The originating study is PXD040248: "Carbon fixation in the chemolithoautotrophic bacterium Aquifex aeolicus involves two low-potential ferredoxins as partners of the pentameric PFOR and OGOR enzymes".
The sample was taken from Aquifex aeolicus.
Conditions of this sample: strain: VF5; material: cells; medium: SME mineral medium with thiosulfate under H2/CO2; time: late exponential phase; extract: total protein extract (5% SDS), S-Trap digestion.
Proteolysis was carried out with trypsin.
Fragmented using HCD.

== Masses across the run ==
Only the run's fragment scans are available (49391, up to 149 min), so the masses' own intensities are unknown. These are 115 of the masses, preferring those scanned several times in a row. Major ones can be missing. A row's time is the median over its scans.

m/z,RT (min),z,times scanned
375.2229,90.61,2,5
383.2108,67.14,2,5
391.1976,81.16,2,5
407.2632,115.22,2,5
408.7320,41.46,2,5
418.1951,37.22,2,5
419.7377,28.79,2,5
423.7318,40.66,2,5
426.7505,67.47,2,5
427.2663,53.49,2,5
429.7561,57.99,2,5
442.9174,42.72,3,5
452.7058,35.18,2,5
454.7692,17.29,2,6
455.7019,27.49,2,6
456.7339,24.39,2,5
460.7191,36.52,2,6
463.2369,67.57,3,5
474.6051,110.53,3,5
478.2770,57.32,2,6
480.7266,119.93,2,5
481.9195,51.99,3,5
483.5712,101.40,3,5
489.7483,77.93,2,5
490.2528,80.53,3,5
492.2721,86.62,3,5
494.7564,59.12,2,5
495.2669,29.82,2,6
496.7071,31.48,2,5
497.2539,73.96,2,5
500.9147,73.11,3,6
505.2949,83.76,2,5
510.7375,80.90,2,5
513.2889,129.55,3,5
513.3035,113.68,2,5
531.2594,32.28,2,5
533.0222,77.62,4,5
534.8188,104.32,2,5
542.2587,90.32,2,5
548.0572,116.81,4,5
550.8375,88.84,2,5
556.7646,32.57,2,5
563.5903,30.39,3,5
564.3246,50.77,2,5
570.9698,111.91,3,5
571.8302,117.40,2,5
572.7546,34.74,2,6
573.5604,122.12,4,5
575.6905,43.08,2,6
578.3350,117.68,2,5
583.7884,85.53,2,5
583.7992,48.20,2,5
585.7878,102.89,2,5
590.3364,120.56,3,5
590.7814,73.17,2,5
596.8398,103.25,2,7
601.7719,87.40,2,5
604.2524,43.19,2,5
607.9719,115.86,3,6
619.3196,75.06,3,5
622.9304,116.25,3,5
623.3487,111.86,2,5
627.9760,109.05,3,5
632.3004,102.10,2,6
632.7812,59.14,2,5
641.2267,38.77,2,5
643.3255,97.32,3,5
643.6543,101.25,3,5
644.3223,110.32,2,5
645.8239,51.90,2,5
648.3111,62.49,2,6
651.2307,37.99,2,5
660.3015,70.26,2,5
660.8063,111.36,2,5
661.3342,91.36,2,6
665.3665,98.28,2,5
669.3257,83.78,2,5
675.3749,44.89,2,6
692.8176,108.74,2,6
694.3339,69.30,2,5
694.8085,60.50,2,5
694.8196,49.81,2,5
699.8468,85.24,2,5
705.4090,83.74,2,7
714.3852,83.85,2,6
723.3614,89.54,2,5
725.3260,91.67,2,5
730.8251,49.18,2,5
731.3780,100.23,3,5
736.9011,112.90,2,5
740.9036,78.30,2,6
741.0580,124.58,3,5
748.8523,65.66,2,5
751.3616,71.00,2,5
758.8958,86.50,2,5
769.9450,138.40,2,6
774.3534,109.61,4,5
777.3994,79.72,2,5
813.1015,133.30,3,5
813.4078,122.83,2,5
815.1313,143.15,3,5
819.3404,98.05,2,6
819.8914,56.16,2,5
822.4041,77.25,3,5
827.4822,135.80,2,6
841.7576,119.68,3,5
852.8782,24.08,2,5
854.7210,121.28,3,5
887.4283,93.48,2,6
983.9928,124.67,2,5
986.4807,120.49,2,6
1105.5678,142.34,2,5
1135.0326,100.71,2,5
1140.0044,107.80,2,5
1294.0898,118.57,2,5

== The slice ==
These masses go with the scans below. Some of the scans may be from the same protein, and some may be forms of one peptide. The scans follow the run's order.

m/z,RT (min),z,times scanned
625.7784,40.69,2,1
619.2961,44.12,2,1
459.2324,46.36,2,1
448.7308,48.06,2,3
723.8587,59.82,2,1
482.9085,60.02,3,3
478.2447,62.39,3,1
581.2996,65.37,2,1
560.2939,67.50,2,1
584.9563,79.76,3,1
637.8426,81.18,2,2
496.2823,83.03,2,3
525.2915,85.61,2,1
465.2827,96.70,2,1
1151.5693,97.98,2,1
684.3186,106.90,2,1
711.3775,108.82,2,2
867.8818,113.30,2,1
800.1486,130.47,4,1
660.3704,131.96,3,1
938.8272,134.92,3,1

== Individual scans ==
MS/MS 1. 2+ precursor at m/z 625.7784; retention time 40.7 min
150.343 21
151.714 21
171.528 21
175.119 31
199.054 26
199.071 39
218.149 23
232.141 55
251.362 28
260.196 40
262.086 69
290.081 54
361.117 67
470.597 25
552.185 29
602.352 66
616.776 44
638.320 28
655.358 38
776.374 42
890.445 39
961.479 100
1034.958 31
Interpreted peaks:
y2+: 260.196
y6+: 602.352
y8+: 890.445
y9+: 961.479
b2+: 290.081
b3+: 361.117
a2+: 262.086
parent-H2O++: 616.776
Proposed peptides: {"C[Carbamidomethyl]EAC[Carbamidomethyl]QGEGVIK": "fairly confident, 90%"}
From: UvrABC system protein A (uvrA, O66911)

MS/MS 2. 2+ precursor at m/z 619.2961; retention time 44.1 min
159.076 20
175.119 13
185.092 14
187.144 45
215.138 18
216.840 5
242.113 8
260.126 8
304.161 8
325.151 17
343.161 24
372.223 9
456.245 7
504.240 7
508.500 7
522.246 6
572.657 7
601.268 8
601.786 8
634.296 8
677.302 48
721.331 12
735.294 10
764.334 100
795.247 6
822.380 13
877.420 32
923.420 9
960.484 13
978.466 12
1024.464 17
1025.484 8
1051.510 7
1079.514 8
Interpreted peaks:
y1+: 175.119
y6+: 677.302
y7+: 764.334
y8+: 877.420
y9+: 978.466
y10+: 1079.514
b2+: 159.076
b3+: 260.126
b3-H2O+: 242.113
b4-H2O+: 343.161
b5-H2O+: 456.245
Proposed peptides: {"SATTLSGGEMQR": "confident, 99%"}
From: UvrABC system protein A (uvrA, O66911)
Looks chimeric with: TITTTSGPGTM[Oxidation]R, 2+, precursor 619.80. Ions: b2+ 215.138, y6+ 634.296, y7+ 721.331, y8+ 822.380, y9+ 923.420

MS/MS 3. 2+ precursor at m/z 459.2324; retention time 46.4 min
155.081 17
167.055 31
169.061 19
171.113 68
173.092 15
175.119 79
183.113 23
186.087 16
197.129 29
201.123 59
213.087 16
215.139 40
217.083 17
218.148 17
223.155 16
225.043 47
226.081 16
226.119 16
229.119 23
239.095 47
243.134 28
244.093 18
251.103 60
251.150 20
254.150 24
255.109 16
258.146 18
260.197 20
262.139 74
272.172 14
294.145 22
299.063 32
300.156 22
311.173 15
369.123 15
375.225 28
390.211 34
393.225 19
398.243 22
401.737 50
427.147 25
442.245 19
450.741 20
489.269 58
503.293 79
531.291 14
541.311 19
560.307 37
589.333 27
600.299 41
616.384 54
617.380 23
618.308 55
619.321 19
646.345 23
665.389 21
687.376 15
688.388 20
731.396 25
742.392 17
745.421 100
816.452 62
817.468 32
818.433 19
Interpreted peaks:
y2+: 262.139
y3+: 375.225
y4+: 489.269
y5+: 618.308
y6+: 731.396
b3+: 300.156
y5-H2O+: 600.299
b2-H2O+: 169.061
Proposed peptides: {"EGLENIDK": "confident, 99%"}
From: UvrABC system protein A (uvrA, O66911)

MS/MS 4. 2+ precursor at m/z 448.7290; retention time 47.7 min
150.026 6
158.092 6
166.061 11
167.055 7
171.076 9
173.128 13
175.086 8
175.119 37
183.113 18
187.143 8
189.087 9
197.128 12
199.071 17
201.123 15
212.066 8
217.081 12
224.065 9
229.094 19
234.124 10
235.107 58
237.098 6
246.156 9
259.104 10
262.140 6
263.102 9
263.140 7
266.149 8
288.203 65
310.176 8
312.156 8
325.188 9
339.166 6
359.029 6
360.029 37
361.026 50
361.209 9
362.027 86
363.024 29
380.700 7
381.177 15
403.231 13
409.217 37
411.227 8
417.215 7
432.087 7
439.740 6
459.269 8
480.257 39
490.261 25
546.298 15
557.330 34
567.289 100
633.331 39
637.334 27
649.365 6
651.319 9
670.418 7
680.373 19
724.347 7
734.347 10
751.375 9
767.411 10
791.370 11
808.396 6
Interpreted peaks:
y1+: 175.119
y2+: 246.156
y3+: 409.217
y4+: 480.257
y5+: 567.289
y6+: 680.373
y7+: 767.411
b2+: 217.081
y1-NH3+: 158.092
b2-H2O+: 199.071
b3-H2O+: 312.156
a2+: 189.087
Proposed peptides: {"ESLSAYAR": "confident, 99%"}
From: UvrABC system protein A (uvrA, O66911)

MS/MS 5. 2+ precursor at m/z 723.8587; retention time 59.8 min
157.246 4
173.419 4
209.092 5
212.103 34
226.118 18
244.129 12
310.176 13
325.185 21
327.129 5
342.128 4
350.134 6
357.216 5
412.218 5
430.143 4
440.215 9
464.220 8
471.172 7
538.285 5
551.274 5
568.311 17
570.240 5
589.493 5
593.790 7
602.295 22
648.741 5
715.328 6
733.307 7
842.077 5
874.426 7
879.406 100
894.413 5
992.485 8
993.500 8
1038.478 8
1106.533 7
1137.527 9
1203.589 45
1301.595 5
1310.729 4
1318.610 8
Interpreted peaks:
y2+: 310.176
y4+: 538.285
y7+: 879.406
y7++: 440.215
y8+: 992.485
y9+: 1106.533
y10+: 1203.589
y10++: 602.295
y11+: 1318.610
b2+: 244.129
b5+: 568.311
b9+: 1038.478
b10+: 1137.527
y10-NH3++: 593.790
y11-NH3+: 1301.595
b2-H2O+: 226.118
b5-NH3+: 551.274
internal-PN: 212.103
internal-PNI: 325.185
internal-DPN: 327.129
internal-PED: 342.128
internal-PEDE: 471.172
internal-PEDEV: 570.240
internal-PEDEVY: 733.307
Proposed peptides: {"KDPNIPEDEVYK": "confident, 99%"}
From: NADH dehydrogenase I chain L (nuoL2, O67027)

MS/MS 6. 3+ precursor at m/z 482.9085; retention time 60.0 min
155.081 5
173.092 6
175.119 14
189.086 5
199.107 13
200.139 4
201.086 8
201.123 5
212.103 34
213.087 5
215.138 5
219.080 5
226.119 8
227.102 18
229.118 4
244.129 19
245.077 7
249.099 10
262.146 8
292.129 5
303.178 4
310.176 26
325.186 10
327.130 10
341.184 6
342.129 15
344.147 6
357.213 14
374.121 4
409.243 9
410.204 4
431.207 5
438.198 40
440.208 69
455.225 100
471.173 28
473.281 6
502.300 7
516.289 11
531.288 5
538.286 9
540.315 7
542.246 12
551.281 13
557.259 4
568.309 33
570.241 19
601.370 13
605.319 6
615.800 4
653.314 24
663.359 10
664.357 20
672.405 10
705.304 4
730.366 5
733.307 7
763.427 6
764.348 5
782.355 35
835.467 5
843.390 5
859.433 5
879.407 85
Same neutral mass as scan 5, at another charge and at about the same time. The peaks in common include that scan's b2+, b5+, y2+, y4+, y7+ and y7++.
Interpreted peaks:
y2+: 310.176
y3+: 409.243
y4+: 538.286
y5+: 653.314
y6+: 782.355
y7+: 879.407
y7++: 440.208
b2+: 244.129
b3+: 341.184
b4+: 455.225
b5+: 568.309
y6-H2O+: 764.348
y7-H2O++: 431.207
b2-H2O+: 226.119
b2-NH3+: 227.102
b4-NH3+: 438.198
b5-NH3+: 551.281
a5+: 540.315
internal-EV-CO: 201.123
internal-PN: 212.103
internal-DP: 213.087
internal-EV: 229.118
internal-ED: 245.077
internal-PNI: 325.186
internal-DPN: 327.130
internal-PED: 342.129
internal-DEV: 344.147
internal-EDE: 374.121
internal-PEDE: 471.173
internal-PEDEV: 570.241
internal-PEDEVY: 733.307
Proposed peptides: {"KDPNIPEDEVYK": "confident, 99%"}
From: NADH dehydrogenase I chain L (nuoL2, O67027)

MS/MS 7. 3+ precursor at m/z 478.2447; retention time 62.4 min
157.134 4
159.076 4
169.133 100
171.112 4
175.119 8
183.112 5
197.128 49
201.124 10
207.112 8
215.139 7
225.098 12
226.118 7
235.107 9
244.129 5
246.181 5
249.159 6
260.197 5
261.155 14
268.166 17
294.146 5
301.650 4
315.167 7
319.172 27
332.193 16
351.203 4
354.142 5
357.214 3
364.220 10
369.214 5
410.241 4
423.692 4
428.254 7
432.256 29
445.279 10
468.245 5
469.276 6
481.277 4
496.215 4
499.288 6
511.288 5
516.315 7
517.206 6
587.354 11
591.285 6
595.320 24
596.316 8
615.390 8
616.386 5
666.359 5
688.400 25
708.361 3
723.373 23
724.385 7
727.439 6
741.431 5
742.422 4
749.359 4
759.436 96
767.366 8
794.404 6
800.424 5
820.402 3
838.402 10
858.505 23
Interpreted peaks:
y1+: 175.119
y3+: 319.172
y4+: 432.256
y5+: 595.320
y6+: 666.359
y7+: 723.373
b2+: 225.098
b5+: 496.215
b8+: 767.366
b9+: 838.402
b6-H2O+: 591.285
b8-H2O+: 749.359
b9-H2O+: 820.402
Proposed peptides: {"SHPSSLTGAYLSGR": "confident, 99%"}
From: UvrABC system protein A (uvrA, O66911)

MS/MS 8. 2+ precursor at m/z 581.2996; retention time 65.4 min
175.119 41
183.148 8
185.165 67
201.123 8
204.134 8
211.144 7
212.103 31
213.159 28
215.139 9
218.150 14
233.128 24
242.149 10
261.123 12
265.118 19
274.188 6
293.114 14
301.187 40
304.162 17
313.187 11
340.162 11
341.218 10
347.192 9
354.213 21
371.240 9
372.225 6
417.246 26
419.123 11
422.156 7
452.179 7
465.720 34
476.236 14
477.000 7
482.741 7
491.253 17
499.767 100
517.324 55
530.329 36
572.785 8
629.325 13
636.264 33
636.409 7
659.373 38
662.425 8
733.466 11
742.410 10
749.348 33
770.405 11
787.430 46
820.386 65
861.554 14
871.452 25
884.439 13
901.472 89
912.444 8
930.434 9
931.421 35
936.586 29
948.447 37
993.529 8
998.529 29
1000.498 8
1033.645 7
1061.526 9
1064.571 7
Interpreted peaks:
y1+: 175.119
y2+: 304.162
y3+: 417.246
y4+: 530.329
y5+: 659.373
y6+: 787.430
y7+: 901.472
y8+: 998.529
y8++: 499.767
b2+: 261.123
y6-NH3+: 770.405
y7-NH3+: 884.439
y8-NH3++: 491.253
a2+: 233.128
parent-NH3++: 572.785
internal-PNQ: 340.162
Proposed peptides: {"YPNQEIIER": "confident, 99%"}
From: NADH dehydrogenase I chain L (nuoL2, O67027)

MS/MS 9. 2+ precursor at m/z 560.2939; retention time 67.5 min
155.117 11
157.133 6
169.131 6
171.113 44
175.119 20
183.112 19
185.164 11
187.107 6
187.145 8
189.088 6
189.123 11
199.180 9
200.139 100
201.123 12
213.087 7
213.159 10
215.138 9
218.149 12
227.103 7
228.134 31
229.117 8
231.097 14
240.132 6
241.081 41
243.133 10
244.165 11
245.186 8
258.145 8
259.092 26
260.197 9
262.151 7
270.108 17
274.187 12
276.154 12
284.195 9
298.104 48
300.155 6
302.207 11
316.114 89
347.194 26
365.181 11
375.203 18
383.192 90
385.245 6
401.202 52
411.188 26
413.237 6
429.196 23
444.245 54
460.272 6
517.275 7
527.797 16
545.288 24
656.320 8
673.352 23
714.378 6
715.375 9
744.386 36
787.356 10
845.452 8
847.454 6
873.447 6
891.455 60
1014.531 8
Interpreted peaks:
y2+: 218.149
y3+: 347.194
y4+: 444.245
y5+: 545.288
y6+: 673.352
y7+: 744.386
y8+: 891.455
b2+: 228.134
b3+: 375.203
y2-NH3+: 201.123
y6-NH3+: 656.320
y8-H2O+: 873.447
a2+: 200.139
Proposed peptides: {"NLFAQTPEAK picked at isotope +1": "fairly confident, 90%"}
From: UvrABC system protein A (uvrA, O66911)

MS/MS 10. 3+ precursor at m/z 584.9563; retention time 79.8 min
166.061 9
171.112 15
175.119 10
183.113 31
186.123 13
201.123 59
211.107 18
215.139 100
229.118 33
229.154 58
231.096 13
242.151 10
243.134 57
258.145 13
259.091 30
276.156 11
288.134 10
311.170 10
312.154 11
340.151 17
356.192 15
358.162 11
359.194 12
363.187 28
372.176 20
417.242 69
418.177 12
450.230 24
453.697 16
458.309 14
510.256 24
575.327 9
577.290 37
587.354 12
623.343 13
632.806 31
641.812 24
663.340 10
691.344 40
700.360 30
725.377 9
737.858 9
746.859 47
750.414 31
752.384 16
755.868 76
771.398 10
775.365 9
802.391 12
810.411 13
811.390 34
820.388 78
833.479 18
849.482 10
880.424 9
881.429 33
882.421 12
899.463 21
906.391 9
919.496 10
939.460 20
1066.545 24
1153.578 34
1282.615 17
Interpreted peaks:
y2+: 276.156
y3+: 363.187
y4+: 510.256
y5+: 623.343
y6+: 752.384
y7+: 881.429
y9+: 1066.545
y10+: 1153.578
y10++: 577.290
y11+: 1282.615
y11++: 641.812
y12++: 691.344
y13++: 755.868
y14++: 820.388
b2+: 243.134
b3+: 372.176
y2-H2O+: 258.145
y11-H2O++: 632.806
y13-H2O++: 746.859
y14-H2O++: 811.390
a2+: 215.139
internal-GK: 186.123
internal-EV-CO: 201.123
internal-EV-H2O: 211.107
internal-EV: 229.118
internal-EE-CO: 231.096
internal-EE: 259.091
internal-EEV-H2O: 340.151
internal-EEV: 358.162
Proposed peptides: {"IEEVESGKEELFSEK": "confident, 99%"}
From: UvrABC system protein A (uvrA, O66911)
Looks chimeric with: YHPHGDQAVYEALVR, 3+, precursor 585.63. Ions: y1+ 175.119, y4+ 458.309, y5+ 587.354, y6+ 750.414, y7+ 849.482, b8+ 906.391

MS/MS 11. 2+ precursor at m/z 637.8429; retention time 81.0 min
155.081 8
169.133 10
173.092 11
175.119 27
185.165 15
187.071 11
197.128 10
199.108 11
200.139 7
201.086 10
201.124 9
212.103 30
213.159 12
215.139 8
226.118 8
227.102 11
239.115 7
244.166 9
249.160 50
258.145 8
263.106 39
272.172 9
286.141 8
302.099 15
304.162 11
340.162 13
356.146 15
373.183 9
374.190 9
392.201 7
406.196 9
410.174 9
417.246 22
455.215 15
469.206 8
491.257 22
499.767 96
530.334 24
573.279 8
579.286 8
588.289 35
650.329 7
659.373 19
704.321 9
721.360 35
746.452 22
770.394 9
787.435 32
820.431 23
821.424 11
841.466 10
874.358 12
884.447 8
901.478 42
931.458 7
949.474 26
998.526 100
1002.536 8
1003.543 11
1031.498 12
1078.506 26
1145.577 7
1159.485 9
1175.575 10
Relative to scan 8, this peptide measures about 113.09 Da heavier. The peaks in common include that scan's y2+, y3+, y4+, y5+, y6+, y7+, y8+ and y8++.
Interpreted peaks:
y1+: 175.119
y2+: 304.162
y3+: 417.246
y4+: 530.334
y5+: 659.373
y6+: 787.435
y7+: 901.478
y8+: 998.526
y8++: 499.767
y7-NH3+: 884.447
y8-NH3++: 491.257
a2+: 249.160
internal-PN: 212.103
internal-PNQ: 340.162
internal-PNQE: 469.206
Proposed peptides: {"LYPNQEIIER": "confident, 99%"}
From: NADH dehydrogenase I chain L (nuoL2, O67027)

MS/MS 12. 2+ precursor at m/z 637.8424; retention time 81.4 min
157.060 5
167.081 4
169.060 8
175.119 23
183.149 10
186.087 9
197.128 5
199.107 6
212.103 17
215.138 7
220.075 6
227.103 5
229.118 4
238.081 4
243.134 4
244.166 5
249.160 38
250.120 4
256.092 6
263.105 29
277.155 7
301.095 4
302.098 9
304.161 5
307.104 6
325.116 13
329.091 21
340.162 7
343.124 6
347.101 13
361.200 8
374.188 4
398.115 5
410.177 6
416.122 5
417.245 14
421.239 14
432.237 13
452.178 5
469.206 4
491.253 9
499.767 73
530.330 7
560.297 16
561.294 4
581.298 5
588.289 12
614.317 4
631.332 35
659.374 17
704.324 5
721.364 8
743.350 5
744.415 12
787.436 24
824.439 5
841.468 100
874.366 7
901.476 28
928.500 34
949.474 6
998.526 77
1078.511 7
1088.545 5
Same precursor as scan 11 and at about the same time. Shared peaks include scan 11's y2+, y3+, y4+, y5+, y6+, y7+, y8+ and y8++.
Interpreted peaks:
y1+: 175.119
y2+: 304.161
y3+: 417.245
y4+: 530.330
y5+: 659.374
y6+: 787.436
y7+: 901.476
y8+: 998.526
y8++: 499.767
y9++: 581.298
b2+: 277.155
y8-NH3++: 491.253
a2+: 249.160
internal-PNQ: 340.162
internal-PNQE: 469.206
Proposed peptides: {"LYPNQEIIER": "confident, 99%"}
From: NADH dehydrogenase I chain L (nuoL2, O67027)

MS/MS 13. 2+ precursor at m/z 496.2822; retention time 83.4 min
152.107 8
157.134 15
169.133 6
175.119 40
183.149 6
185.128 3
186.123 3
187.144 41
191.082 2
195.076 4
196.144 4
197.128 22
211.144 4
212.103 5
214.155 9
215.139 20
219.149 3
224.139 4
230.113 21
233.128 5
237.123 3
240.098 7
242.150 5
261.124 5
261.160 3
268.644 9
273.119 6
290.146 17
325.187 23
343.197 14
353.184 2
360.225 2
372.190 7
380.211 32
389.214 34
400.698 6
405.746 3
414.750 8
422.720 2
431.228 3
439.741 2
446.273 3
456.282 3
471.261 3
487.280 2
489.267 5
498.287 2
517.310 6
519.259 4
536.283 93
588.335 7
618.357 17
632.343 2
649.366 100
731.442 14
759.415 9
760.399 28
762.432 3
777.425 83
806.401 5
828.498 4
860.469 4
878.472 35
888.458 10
Interpreted peaks: no ion series assigned
Proposed peptides: not identified

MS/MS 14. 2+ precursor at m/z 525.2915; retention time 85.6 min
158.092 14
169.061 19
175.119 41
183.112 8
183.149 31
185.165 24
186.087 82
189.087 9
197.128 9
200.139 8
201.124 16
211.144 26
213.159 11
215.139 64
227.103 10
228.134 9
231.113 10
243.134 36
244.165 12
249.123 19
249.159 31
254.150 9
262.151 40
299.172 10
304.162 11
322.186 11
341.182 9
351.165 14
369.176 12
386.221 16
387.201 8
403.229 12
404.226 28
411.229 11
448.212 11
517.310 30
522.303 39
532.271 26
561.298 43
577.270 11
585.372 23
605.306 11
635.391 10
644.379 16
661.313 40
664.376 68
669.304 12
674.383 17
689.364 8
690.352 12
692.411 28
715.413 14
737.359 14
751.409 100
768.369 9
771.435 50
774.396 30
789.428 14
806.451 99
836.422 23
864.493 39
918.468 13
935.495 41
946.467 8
Interpreted peaks:
y1+: 175.119
y3+: 404.226
y4+: 517.310
y5+: 664.376
y6+: 751.409
y7+: 864.493
b2+: 186.087
b3+: 299.172
y3-NH3+: 387.201
b2-NH3+: 169.061
b4-NH3+: 369.176
a2+: 158.092
Proposed peptides: {"ANLSFITQR": "confident, 99%"}
From: NADH dehydrogenase I chain L (nuoL2, O67027)

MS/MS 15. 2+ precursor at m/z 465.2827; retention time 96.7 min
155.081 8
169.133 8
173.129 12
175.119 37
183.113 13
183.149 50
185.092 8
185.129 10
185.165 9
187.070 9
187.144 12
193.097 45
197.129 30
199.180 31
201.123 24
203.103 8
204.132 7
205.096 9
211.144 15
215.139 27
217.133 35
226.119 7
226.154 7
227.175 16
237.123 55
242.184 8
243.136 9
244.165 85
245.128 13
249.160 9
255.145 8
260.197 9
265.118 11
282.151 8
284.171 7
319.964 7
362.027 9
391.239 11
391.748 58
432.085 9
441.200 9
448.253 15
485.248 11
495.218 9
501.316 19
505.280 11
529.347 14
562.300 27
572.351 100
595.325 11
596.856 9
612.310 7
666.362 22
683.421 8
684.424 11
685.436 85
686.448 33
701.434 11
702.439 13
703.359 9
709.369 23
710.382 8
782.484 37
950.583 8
Interpreted peaks:
y1+: 175.119
y4+: 501.316
y5+: 572.351
y6+: 685.436
y7+: 782.484
y7++: 391.748
b2+: 245.128
a2+: 217.133
Proposed peptides: {"FPIANVIR": "confident, 99%"}
From: UvrABC system protein A (uvrA, O66911)

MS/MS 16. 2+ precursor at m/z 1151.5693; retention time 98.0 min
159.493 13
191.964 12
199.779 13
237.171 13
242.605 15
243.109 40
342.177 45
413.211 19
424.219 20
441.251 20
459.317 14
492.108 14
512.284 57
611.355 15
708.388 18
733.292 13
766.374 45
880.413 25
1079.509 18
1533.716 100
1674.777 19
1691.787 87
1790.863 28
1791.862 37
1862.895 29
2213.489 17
Interpreted peaks:
y7+: 766.374
y8+: 880.413
y10+: 1079.509
y14+: 1533.716
y16+: 1691.787
y17+: 1790.863
b3+: 243.109
b4+: 342.177
b5+: 441.251
b6+: 512.284
b7+: 611.355
y16-NH3+: 1674.777
b5-NH3+: 424.219
y17+ isotope: 1791.862
Proposed peptides: {"GGQVVAVGTPEEVAQNPNSYTGK": "fairly confident, 90%"}
From: UvrABC system protein A (uvrA, O66911)

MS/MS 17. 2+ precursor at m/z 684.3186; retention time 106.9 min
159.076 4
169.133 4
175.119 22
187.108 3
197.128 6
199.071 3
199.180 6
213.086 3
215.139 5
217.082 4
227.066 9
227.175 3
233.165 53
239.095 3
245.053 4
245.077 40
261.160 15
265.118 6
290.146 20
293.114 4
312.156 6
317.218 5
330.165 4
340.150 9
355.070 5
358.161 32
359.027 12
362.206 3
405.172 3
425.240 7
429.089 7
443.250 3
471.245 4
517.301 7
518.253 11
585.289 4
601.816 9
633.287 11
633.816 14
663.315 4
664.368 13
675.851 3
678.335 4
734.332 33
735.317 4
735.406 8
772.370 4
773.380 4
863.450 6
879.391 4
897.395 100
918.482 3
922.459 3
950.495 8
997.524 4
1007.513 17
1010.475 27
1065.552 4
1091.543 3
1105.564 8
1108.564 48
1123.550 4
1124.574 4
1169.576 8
Interpreted peaks:
y1+: 175.119
y2+: 290.146
y3+: 405.172
y4+: 518.253
y5+: 633.287
y6+: 734.332
y7+: 897.395
y8+: 1010.475
b2+: 245.077
b3+: 358.161
b4+: 471.245
y7-H2O+: 879.391
b2-H2O+: 227.066
b3-H2O+: 340.150
a2+: 217.082
a3+: 330.165
a4+: 443.250
internal-LI-CO: 199.180
internal-LI: 227.175
internal-YT: 265.118
Proposed peptides: {"EDLIYTDLDDR": "confident, 99%"}
From: NADH dehydrogenase I chain L (nuoL2, O67027)
Looks chimeric with: FITGSQAFAEAVK, 2+, precursor 684.86. Ions: b2+ 261.160, y3+ 317.218, b3+ 362.206, y5+ 517.301, y6+ 664.368, y7+ 735.406, y9+ 950.495, y10+ 1007.513, y11+ 1108.564

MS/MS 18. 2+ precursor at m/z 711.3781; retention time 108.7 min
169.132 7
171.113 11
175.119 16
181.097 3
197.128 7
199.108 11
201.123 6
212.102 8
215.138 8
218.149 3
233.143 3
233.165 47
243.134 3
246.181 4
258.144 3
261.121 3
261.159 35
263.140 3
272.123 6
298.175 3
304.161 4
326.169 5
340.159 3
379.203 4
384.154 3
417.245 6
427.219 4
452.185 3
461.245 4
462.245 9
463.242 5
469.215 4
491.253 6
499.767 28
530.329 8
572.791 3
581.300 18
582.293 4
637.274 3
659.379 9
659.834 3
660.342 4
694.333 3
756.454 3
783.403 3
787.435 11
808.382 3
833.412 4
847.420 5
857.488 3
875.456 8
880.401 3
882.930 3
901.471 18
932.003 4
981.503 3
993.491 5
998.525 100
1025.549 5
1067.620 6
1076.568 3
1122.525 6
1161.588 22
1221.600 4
Compared with scan 11, the neutral mass is about 147.07 Da heavier. The peaks in common include that scan's y1+, y2+, y3+, y4+, y6+, y7+, y8+ and y8++.
Interpreted peaks:
y1+: 175.119
y2+: 304.161
y3+: 417.245
y4+: 530.329
y6+: 787.435
y7+: 901.471
y8+: 998.525
y8++: 499.767
y9+: 1161.588
y9++: 581.300
b2+: 261.159
y8-NH3+: 981.503
y8-NH3++: 491.253
a2+: 233.165
internal-PN: 212.102
internal-EI-CO: 215.138
internal-EI: 243.134
internal-YP: 261.121
internal-PNQ: 340.159
Proposed peptides: {"FLYPNQEIIER": "confident, 99%"}
From: NADH dehydrogenase I chain L (nuoL2, O67027)

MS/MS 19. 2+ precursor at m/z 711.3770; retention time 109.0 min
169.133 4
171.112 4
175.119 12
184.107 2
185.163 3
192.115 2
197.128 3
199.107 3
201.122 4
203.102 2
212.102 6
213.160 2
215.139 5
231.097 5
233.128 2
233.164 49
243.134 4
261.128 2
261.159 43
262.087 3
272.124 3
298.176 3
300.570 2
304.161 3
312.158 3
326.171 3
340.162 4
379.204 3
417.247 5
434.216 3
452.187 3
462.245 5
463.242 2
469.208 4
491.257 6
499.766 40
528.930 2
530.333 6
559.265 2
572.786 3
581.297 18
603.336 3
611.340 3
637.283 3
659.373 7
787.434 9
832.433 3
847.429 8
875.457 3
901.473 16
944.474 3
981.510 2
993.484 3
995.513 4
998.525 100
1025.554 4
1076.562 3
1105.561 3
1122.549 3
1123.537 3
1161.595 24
Same precursor as scan 18 and at about the same time. Shared peaks include scan 18's y3+, y4+, y6+, y7+, y8+, y8++, y9+ and y9++.
Interpreted peaks:
y1+: 175.119
y2+: 304.161
y3+: 417.247
y4+: 530.333
y5+: 659.373
y6+: 787.434
y7+: 901.473
y8+: 998.525
y8++: 499.766
y9+: 1161.595
y9++: 581.297
b2+: 261.159
y8-NH3++: 491.257
y9-NH3++: 572.786
a2+: 233.164
internal-PN-CO: 184.107
internal-PN: 212.102
internal-EI-CO: 215.139
internal-EI: 243.134
internal-PNQ: 340.162
Proposed peptides: {"FLYPNQEIIER": "confident, 99%"}
From: NADH dehydrogenase I chain L (nuoL2, O67027)

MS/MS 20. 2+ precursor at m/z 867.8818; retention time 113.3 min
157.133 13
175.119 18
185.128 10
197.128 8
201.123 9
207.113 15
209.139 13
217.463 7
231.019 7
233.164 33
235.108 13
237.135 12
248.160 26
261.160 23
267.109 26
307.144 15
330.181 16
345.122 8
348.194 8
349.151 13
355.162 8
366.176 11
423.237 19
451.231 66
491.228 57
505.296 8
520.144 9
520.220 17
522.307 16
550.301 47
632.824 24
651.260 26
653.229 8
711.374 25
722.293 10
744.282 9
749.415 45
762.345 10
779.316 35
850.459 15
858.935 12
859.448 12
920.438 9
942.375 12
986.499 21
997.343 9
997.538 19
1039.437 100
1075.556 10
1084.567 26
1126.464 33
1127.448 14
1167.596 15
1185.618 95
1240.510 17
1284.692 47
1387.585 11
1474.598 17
Interpreted peaks:
y2+: 307.144
y4+: 491.228
y5+: 651.260
y6+: 722.293
y7+: 779.316
y8+: 942.375
y9+: 1039.437
y9++: 520.220
y10+: 1126.464
y11+: 1240.510
y12+: 1387.585
y13+: 1474.598
b2+: 261.160
b3+: 348.194
b3-H2O+: 330.181
a2+: 233.164
internal-C[Carbamidomethyl]PS: 345.122
internal-SFN: 349.151
Proposed peptides: {"LFSFNSPYGAC[Carbamidomethyl]PSC[Carbamidomethyl]K": "confident, 99%"}
From: UvrABC system protein A (uvrA, O66911)
Looks chimeric with: AIEHVTSFTPFGSITK, 2+, precursor 867.96. Ions: b2+ 185.128, y2+ 248.160, b4+ 451.231, y5+ 505.296, b5+ 550.301, y7+ 749.415, b9+ 986.499, y9+ 997.538, y10+ 1084.567, y11+ 1185.618

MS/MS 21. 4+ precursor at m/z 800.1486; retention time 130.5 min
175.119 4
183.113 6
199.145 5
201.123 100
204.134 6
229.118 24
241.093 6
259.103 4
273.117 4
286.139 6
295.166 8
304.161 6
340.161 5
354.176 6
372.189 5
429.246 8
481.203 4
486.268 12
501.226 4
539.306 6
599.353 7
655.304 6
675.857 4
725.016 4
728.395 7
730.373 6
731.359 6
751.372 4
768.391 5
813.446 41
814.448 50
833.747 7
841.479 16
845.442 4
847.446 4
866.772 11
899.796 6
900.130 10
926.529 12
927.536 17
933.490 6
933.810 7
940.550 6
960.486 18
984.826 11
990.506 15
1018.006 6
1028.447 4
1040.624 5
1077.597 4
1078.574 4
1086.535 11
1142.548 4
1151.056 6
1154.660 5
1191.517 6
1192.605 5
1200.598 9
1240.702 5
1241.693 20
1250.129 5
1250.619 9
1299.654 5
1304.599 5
Interpreted peaks:
y2+: 204.134
y5+: 429.246
y6+: 486.268
y7+: 599.353
y8+: 728.395
y9+: 841.479
y10+: 940.550
y11+: 1077.597
y11++: 539.306
y14++: 675.857
y17++: 847.446
y19++: 960.486
y20++: 1018.006
y21++: 1086.535
y22++: 1151.056
y23++: 1200.598
y24++: 1250.129
y24+++: 833.747
y25++: 1299.654
y25+++: 866.772
y26+++: 899.796
y27+++: 933.490
y29+++: 990.506
b2+: 229.118
b3+: 286.139
b5+: 501.226
y15-H2O++: 731.359
y22-NH3++: 1142.548
a2+: 201.123
internal-VV: 199.145
internal-GNT: 273.117
internal-GNTV: 372.189
internal-VEHD: 481.203
y26+++ isotope: 900.130
Proposed peptides: {"DLGNTVVVVEHDPETIESADHVIELGPGAGK": "fairly confident, 90%"}
From: UvrABC system protein A (uvrA, O66911)

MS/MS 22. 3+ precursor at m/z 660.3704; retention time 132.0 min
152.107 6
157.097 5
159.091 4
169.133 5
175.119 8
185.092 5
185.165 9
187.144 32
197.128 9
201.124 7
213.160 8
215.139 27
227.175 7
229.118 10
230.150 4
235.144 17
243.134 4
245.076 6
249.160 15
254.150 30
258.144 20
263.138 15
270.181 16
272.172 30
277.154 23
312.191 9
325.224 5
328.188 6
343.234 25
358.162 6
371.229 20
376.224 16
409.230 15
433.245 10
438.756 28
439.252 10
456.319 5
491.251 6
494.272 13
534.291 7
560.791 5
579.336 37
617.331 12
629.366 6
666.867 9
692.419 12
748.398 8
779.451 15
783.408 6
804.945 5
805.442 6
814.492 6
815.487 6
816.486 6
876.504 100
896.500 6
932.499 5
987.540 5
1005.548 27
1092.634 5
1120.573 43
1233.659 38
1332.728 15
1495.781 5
Interpreted peaks:
y1+: 175.119
y2+: 272.172
y3+: 409.230
y5+: 579.336
y6+: 692.419
y7+: 779.451
y8+: 876.504
y8++: 438.756
y9+: 1005.548
y10+: 1120.573
y10++: 560.791
y11+: 1233.659
y11++: 617.331
y12+: 1332.728
y12++: 666.867
y13+: 1495.781
y13++: 748.398
y14++: 804.945
b2+: 215.139
b4+: 371.229
y9-H2O+: 987.540
y9-H2O++: 494.272
b2-H2O+: 197.128
b3-H2O+: 254.150
b6-H2O+: 629.366
a2+: 187.144
a4+: 343.234
internal-GV: 157.097
internal-PS: 185.092
internal-VL-CO: 185.165
internal-SI: 201.124
internal-VL: 213.160
internal-LD: 229.118
internal-YV-CO: 235.144
internal-DE: 245.076
internal-LY-CO: 249.160
internal-TGV: 258.144
internal-YV: 263.138
internal-GVL: 270.181
internal-LY: 277.154
internal-VLD: 328.188
internal-LDE: 358.162
internal-VLY: 376.224
internal-GVLY: 433.245
internal-YVLD: 491.251
y14++ isotope: 805.442
Proposed peptides: {"LTGVLYVLDEPSIGLHPR": "confident, 99%"}
From: UvrABC system protein A (uvrA, O66911)

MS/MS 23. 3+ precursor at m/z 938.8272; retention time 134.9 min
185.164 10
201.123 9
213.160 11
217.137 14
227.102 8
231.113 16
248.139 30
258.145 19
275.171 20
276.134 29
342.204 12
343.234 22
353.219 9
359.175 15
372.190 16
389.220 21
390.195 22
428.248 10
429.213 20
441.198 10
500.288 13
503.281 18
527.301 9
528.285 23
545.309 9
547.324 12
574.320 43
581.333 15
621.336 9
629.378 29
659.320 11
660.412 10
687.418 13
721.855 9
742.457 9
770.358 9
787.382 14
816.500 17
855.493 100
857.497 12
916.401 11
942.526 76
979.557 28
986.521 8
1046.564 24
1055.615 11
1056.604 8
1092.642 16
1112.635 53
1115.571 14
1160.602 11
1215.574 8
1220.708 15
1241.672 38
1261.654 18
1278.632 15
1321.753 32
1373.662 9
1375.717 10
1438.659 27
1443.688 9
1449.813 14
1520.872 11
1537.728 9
Interpreted peaks:
y2+: 275.171
y3+: 390.195
y4+: 503.281
y5+: 574.320
y8+: 855.493
y8++: 428.248
y9+: 942.526
y10+: 1055.615
y11+: 1112.635
y12+: 1241.672
y12++: 621.336
b2+: 276.134
b3+: 389.220
b5+: 545.309
b12+: 1373.662
y2-NH3+: 258.145
b3-NH3+: 372.190
b4-NH3+: 429.213
b5-H2O+: 527.301
b5-NH3+: 528.285
b6-NH3+: 659.320
b7-H2O+: 787.382
b13-NH3+: 1443.688
b13-H2O++: 721.855
b24-H2O++: 1261.654
a2+: 248.139
internal-SI: 201.123
internal-PE: 227.102
internal-PAIA: 353.219
internal-PEVD: 441.198
internal-PAIAID: 581.333
Proposed peptides: {"QFLGVMEKPEVDSIEGLSPAIAIDQK": "confident, 99%"}
From: UvrABC system protein A (uvrA, O66911)

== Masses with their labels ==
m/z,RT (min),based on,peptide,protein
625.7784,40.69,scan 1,C[Carbamidomethyl]EAC[Carbamidomethyl]QGEGVIK,uvrA
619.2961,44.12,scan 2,SATTLSGGEMQR,uvrA
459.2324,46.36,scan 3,EGLENIDK,uvrA
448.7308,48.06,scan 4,ESLSAYAR,uvrA
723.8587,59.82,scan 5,KDPNIPEDEVYK,nuoL2
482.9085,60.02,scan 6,KDPNIPEDEVYK,nuoL2
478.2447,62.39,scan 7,SHPSSLTGAYLSGR,uvrA
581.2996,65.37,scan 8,YPNQEIIER,nuoL2
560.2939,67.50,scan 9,NLFAQTPEAK picked at isotope +1,uvrA
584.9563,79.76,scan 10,IEEVESGKEELFSEK,uvrA
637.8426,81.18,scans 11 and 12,LYPNQEIIER,nuoL2
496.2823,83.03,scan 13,unlabelled,-
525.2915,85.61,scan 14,ANLSFITQR,nuoL2
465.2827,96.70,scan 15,FPIANVIR,uvrA
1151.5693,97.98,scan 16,GGQVVAVGTPEEVAQNPNSYTGK,uvrA
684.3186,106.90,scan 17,EDLIYTDLDDR,nuoL2
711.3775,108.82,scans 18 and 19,FLYPNQEIIER,nuoL2
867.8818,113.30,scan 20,LFSFNSPYGAC[Carbamidomethyl]PSC[Carbamidomethyl]K,uvrA
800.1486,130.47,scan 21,DLGNTVVVVEHDPETIESADHVIELGPGAGK,uvrA
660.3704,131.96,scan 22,LTGVLYVLDEPSIGLHPR,uvrA
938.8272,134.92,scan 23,QFLGVMEKPEVDSIEGLSPAIAIDQK,uvrA

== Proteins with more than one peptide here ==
- Scans 1, 2, 3, 4, 7, 9, 10, 15, 16, 20, 21, 22 and 23: 13 peptides of UvrABC system protein A (uvrA, O66911). These scans cover residues 55-88, 234-248, 265-279, 316-323, 464-475, 486-503, 517-547, 563-576, 656-663, 692-701, 719-729 and 891-913 of its 926 residues.
- Scans 5, 6, 8, 11, 12, 14, 17, 18 and 19: 6 peptides of NADH dehydrogenase I chain L (nuoL2, O67027). These scans cover residues 151-159, 340-351, 451-461 and 757-767 of its 787 residues.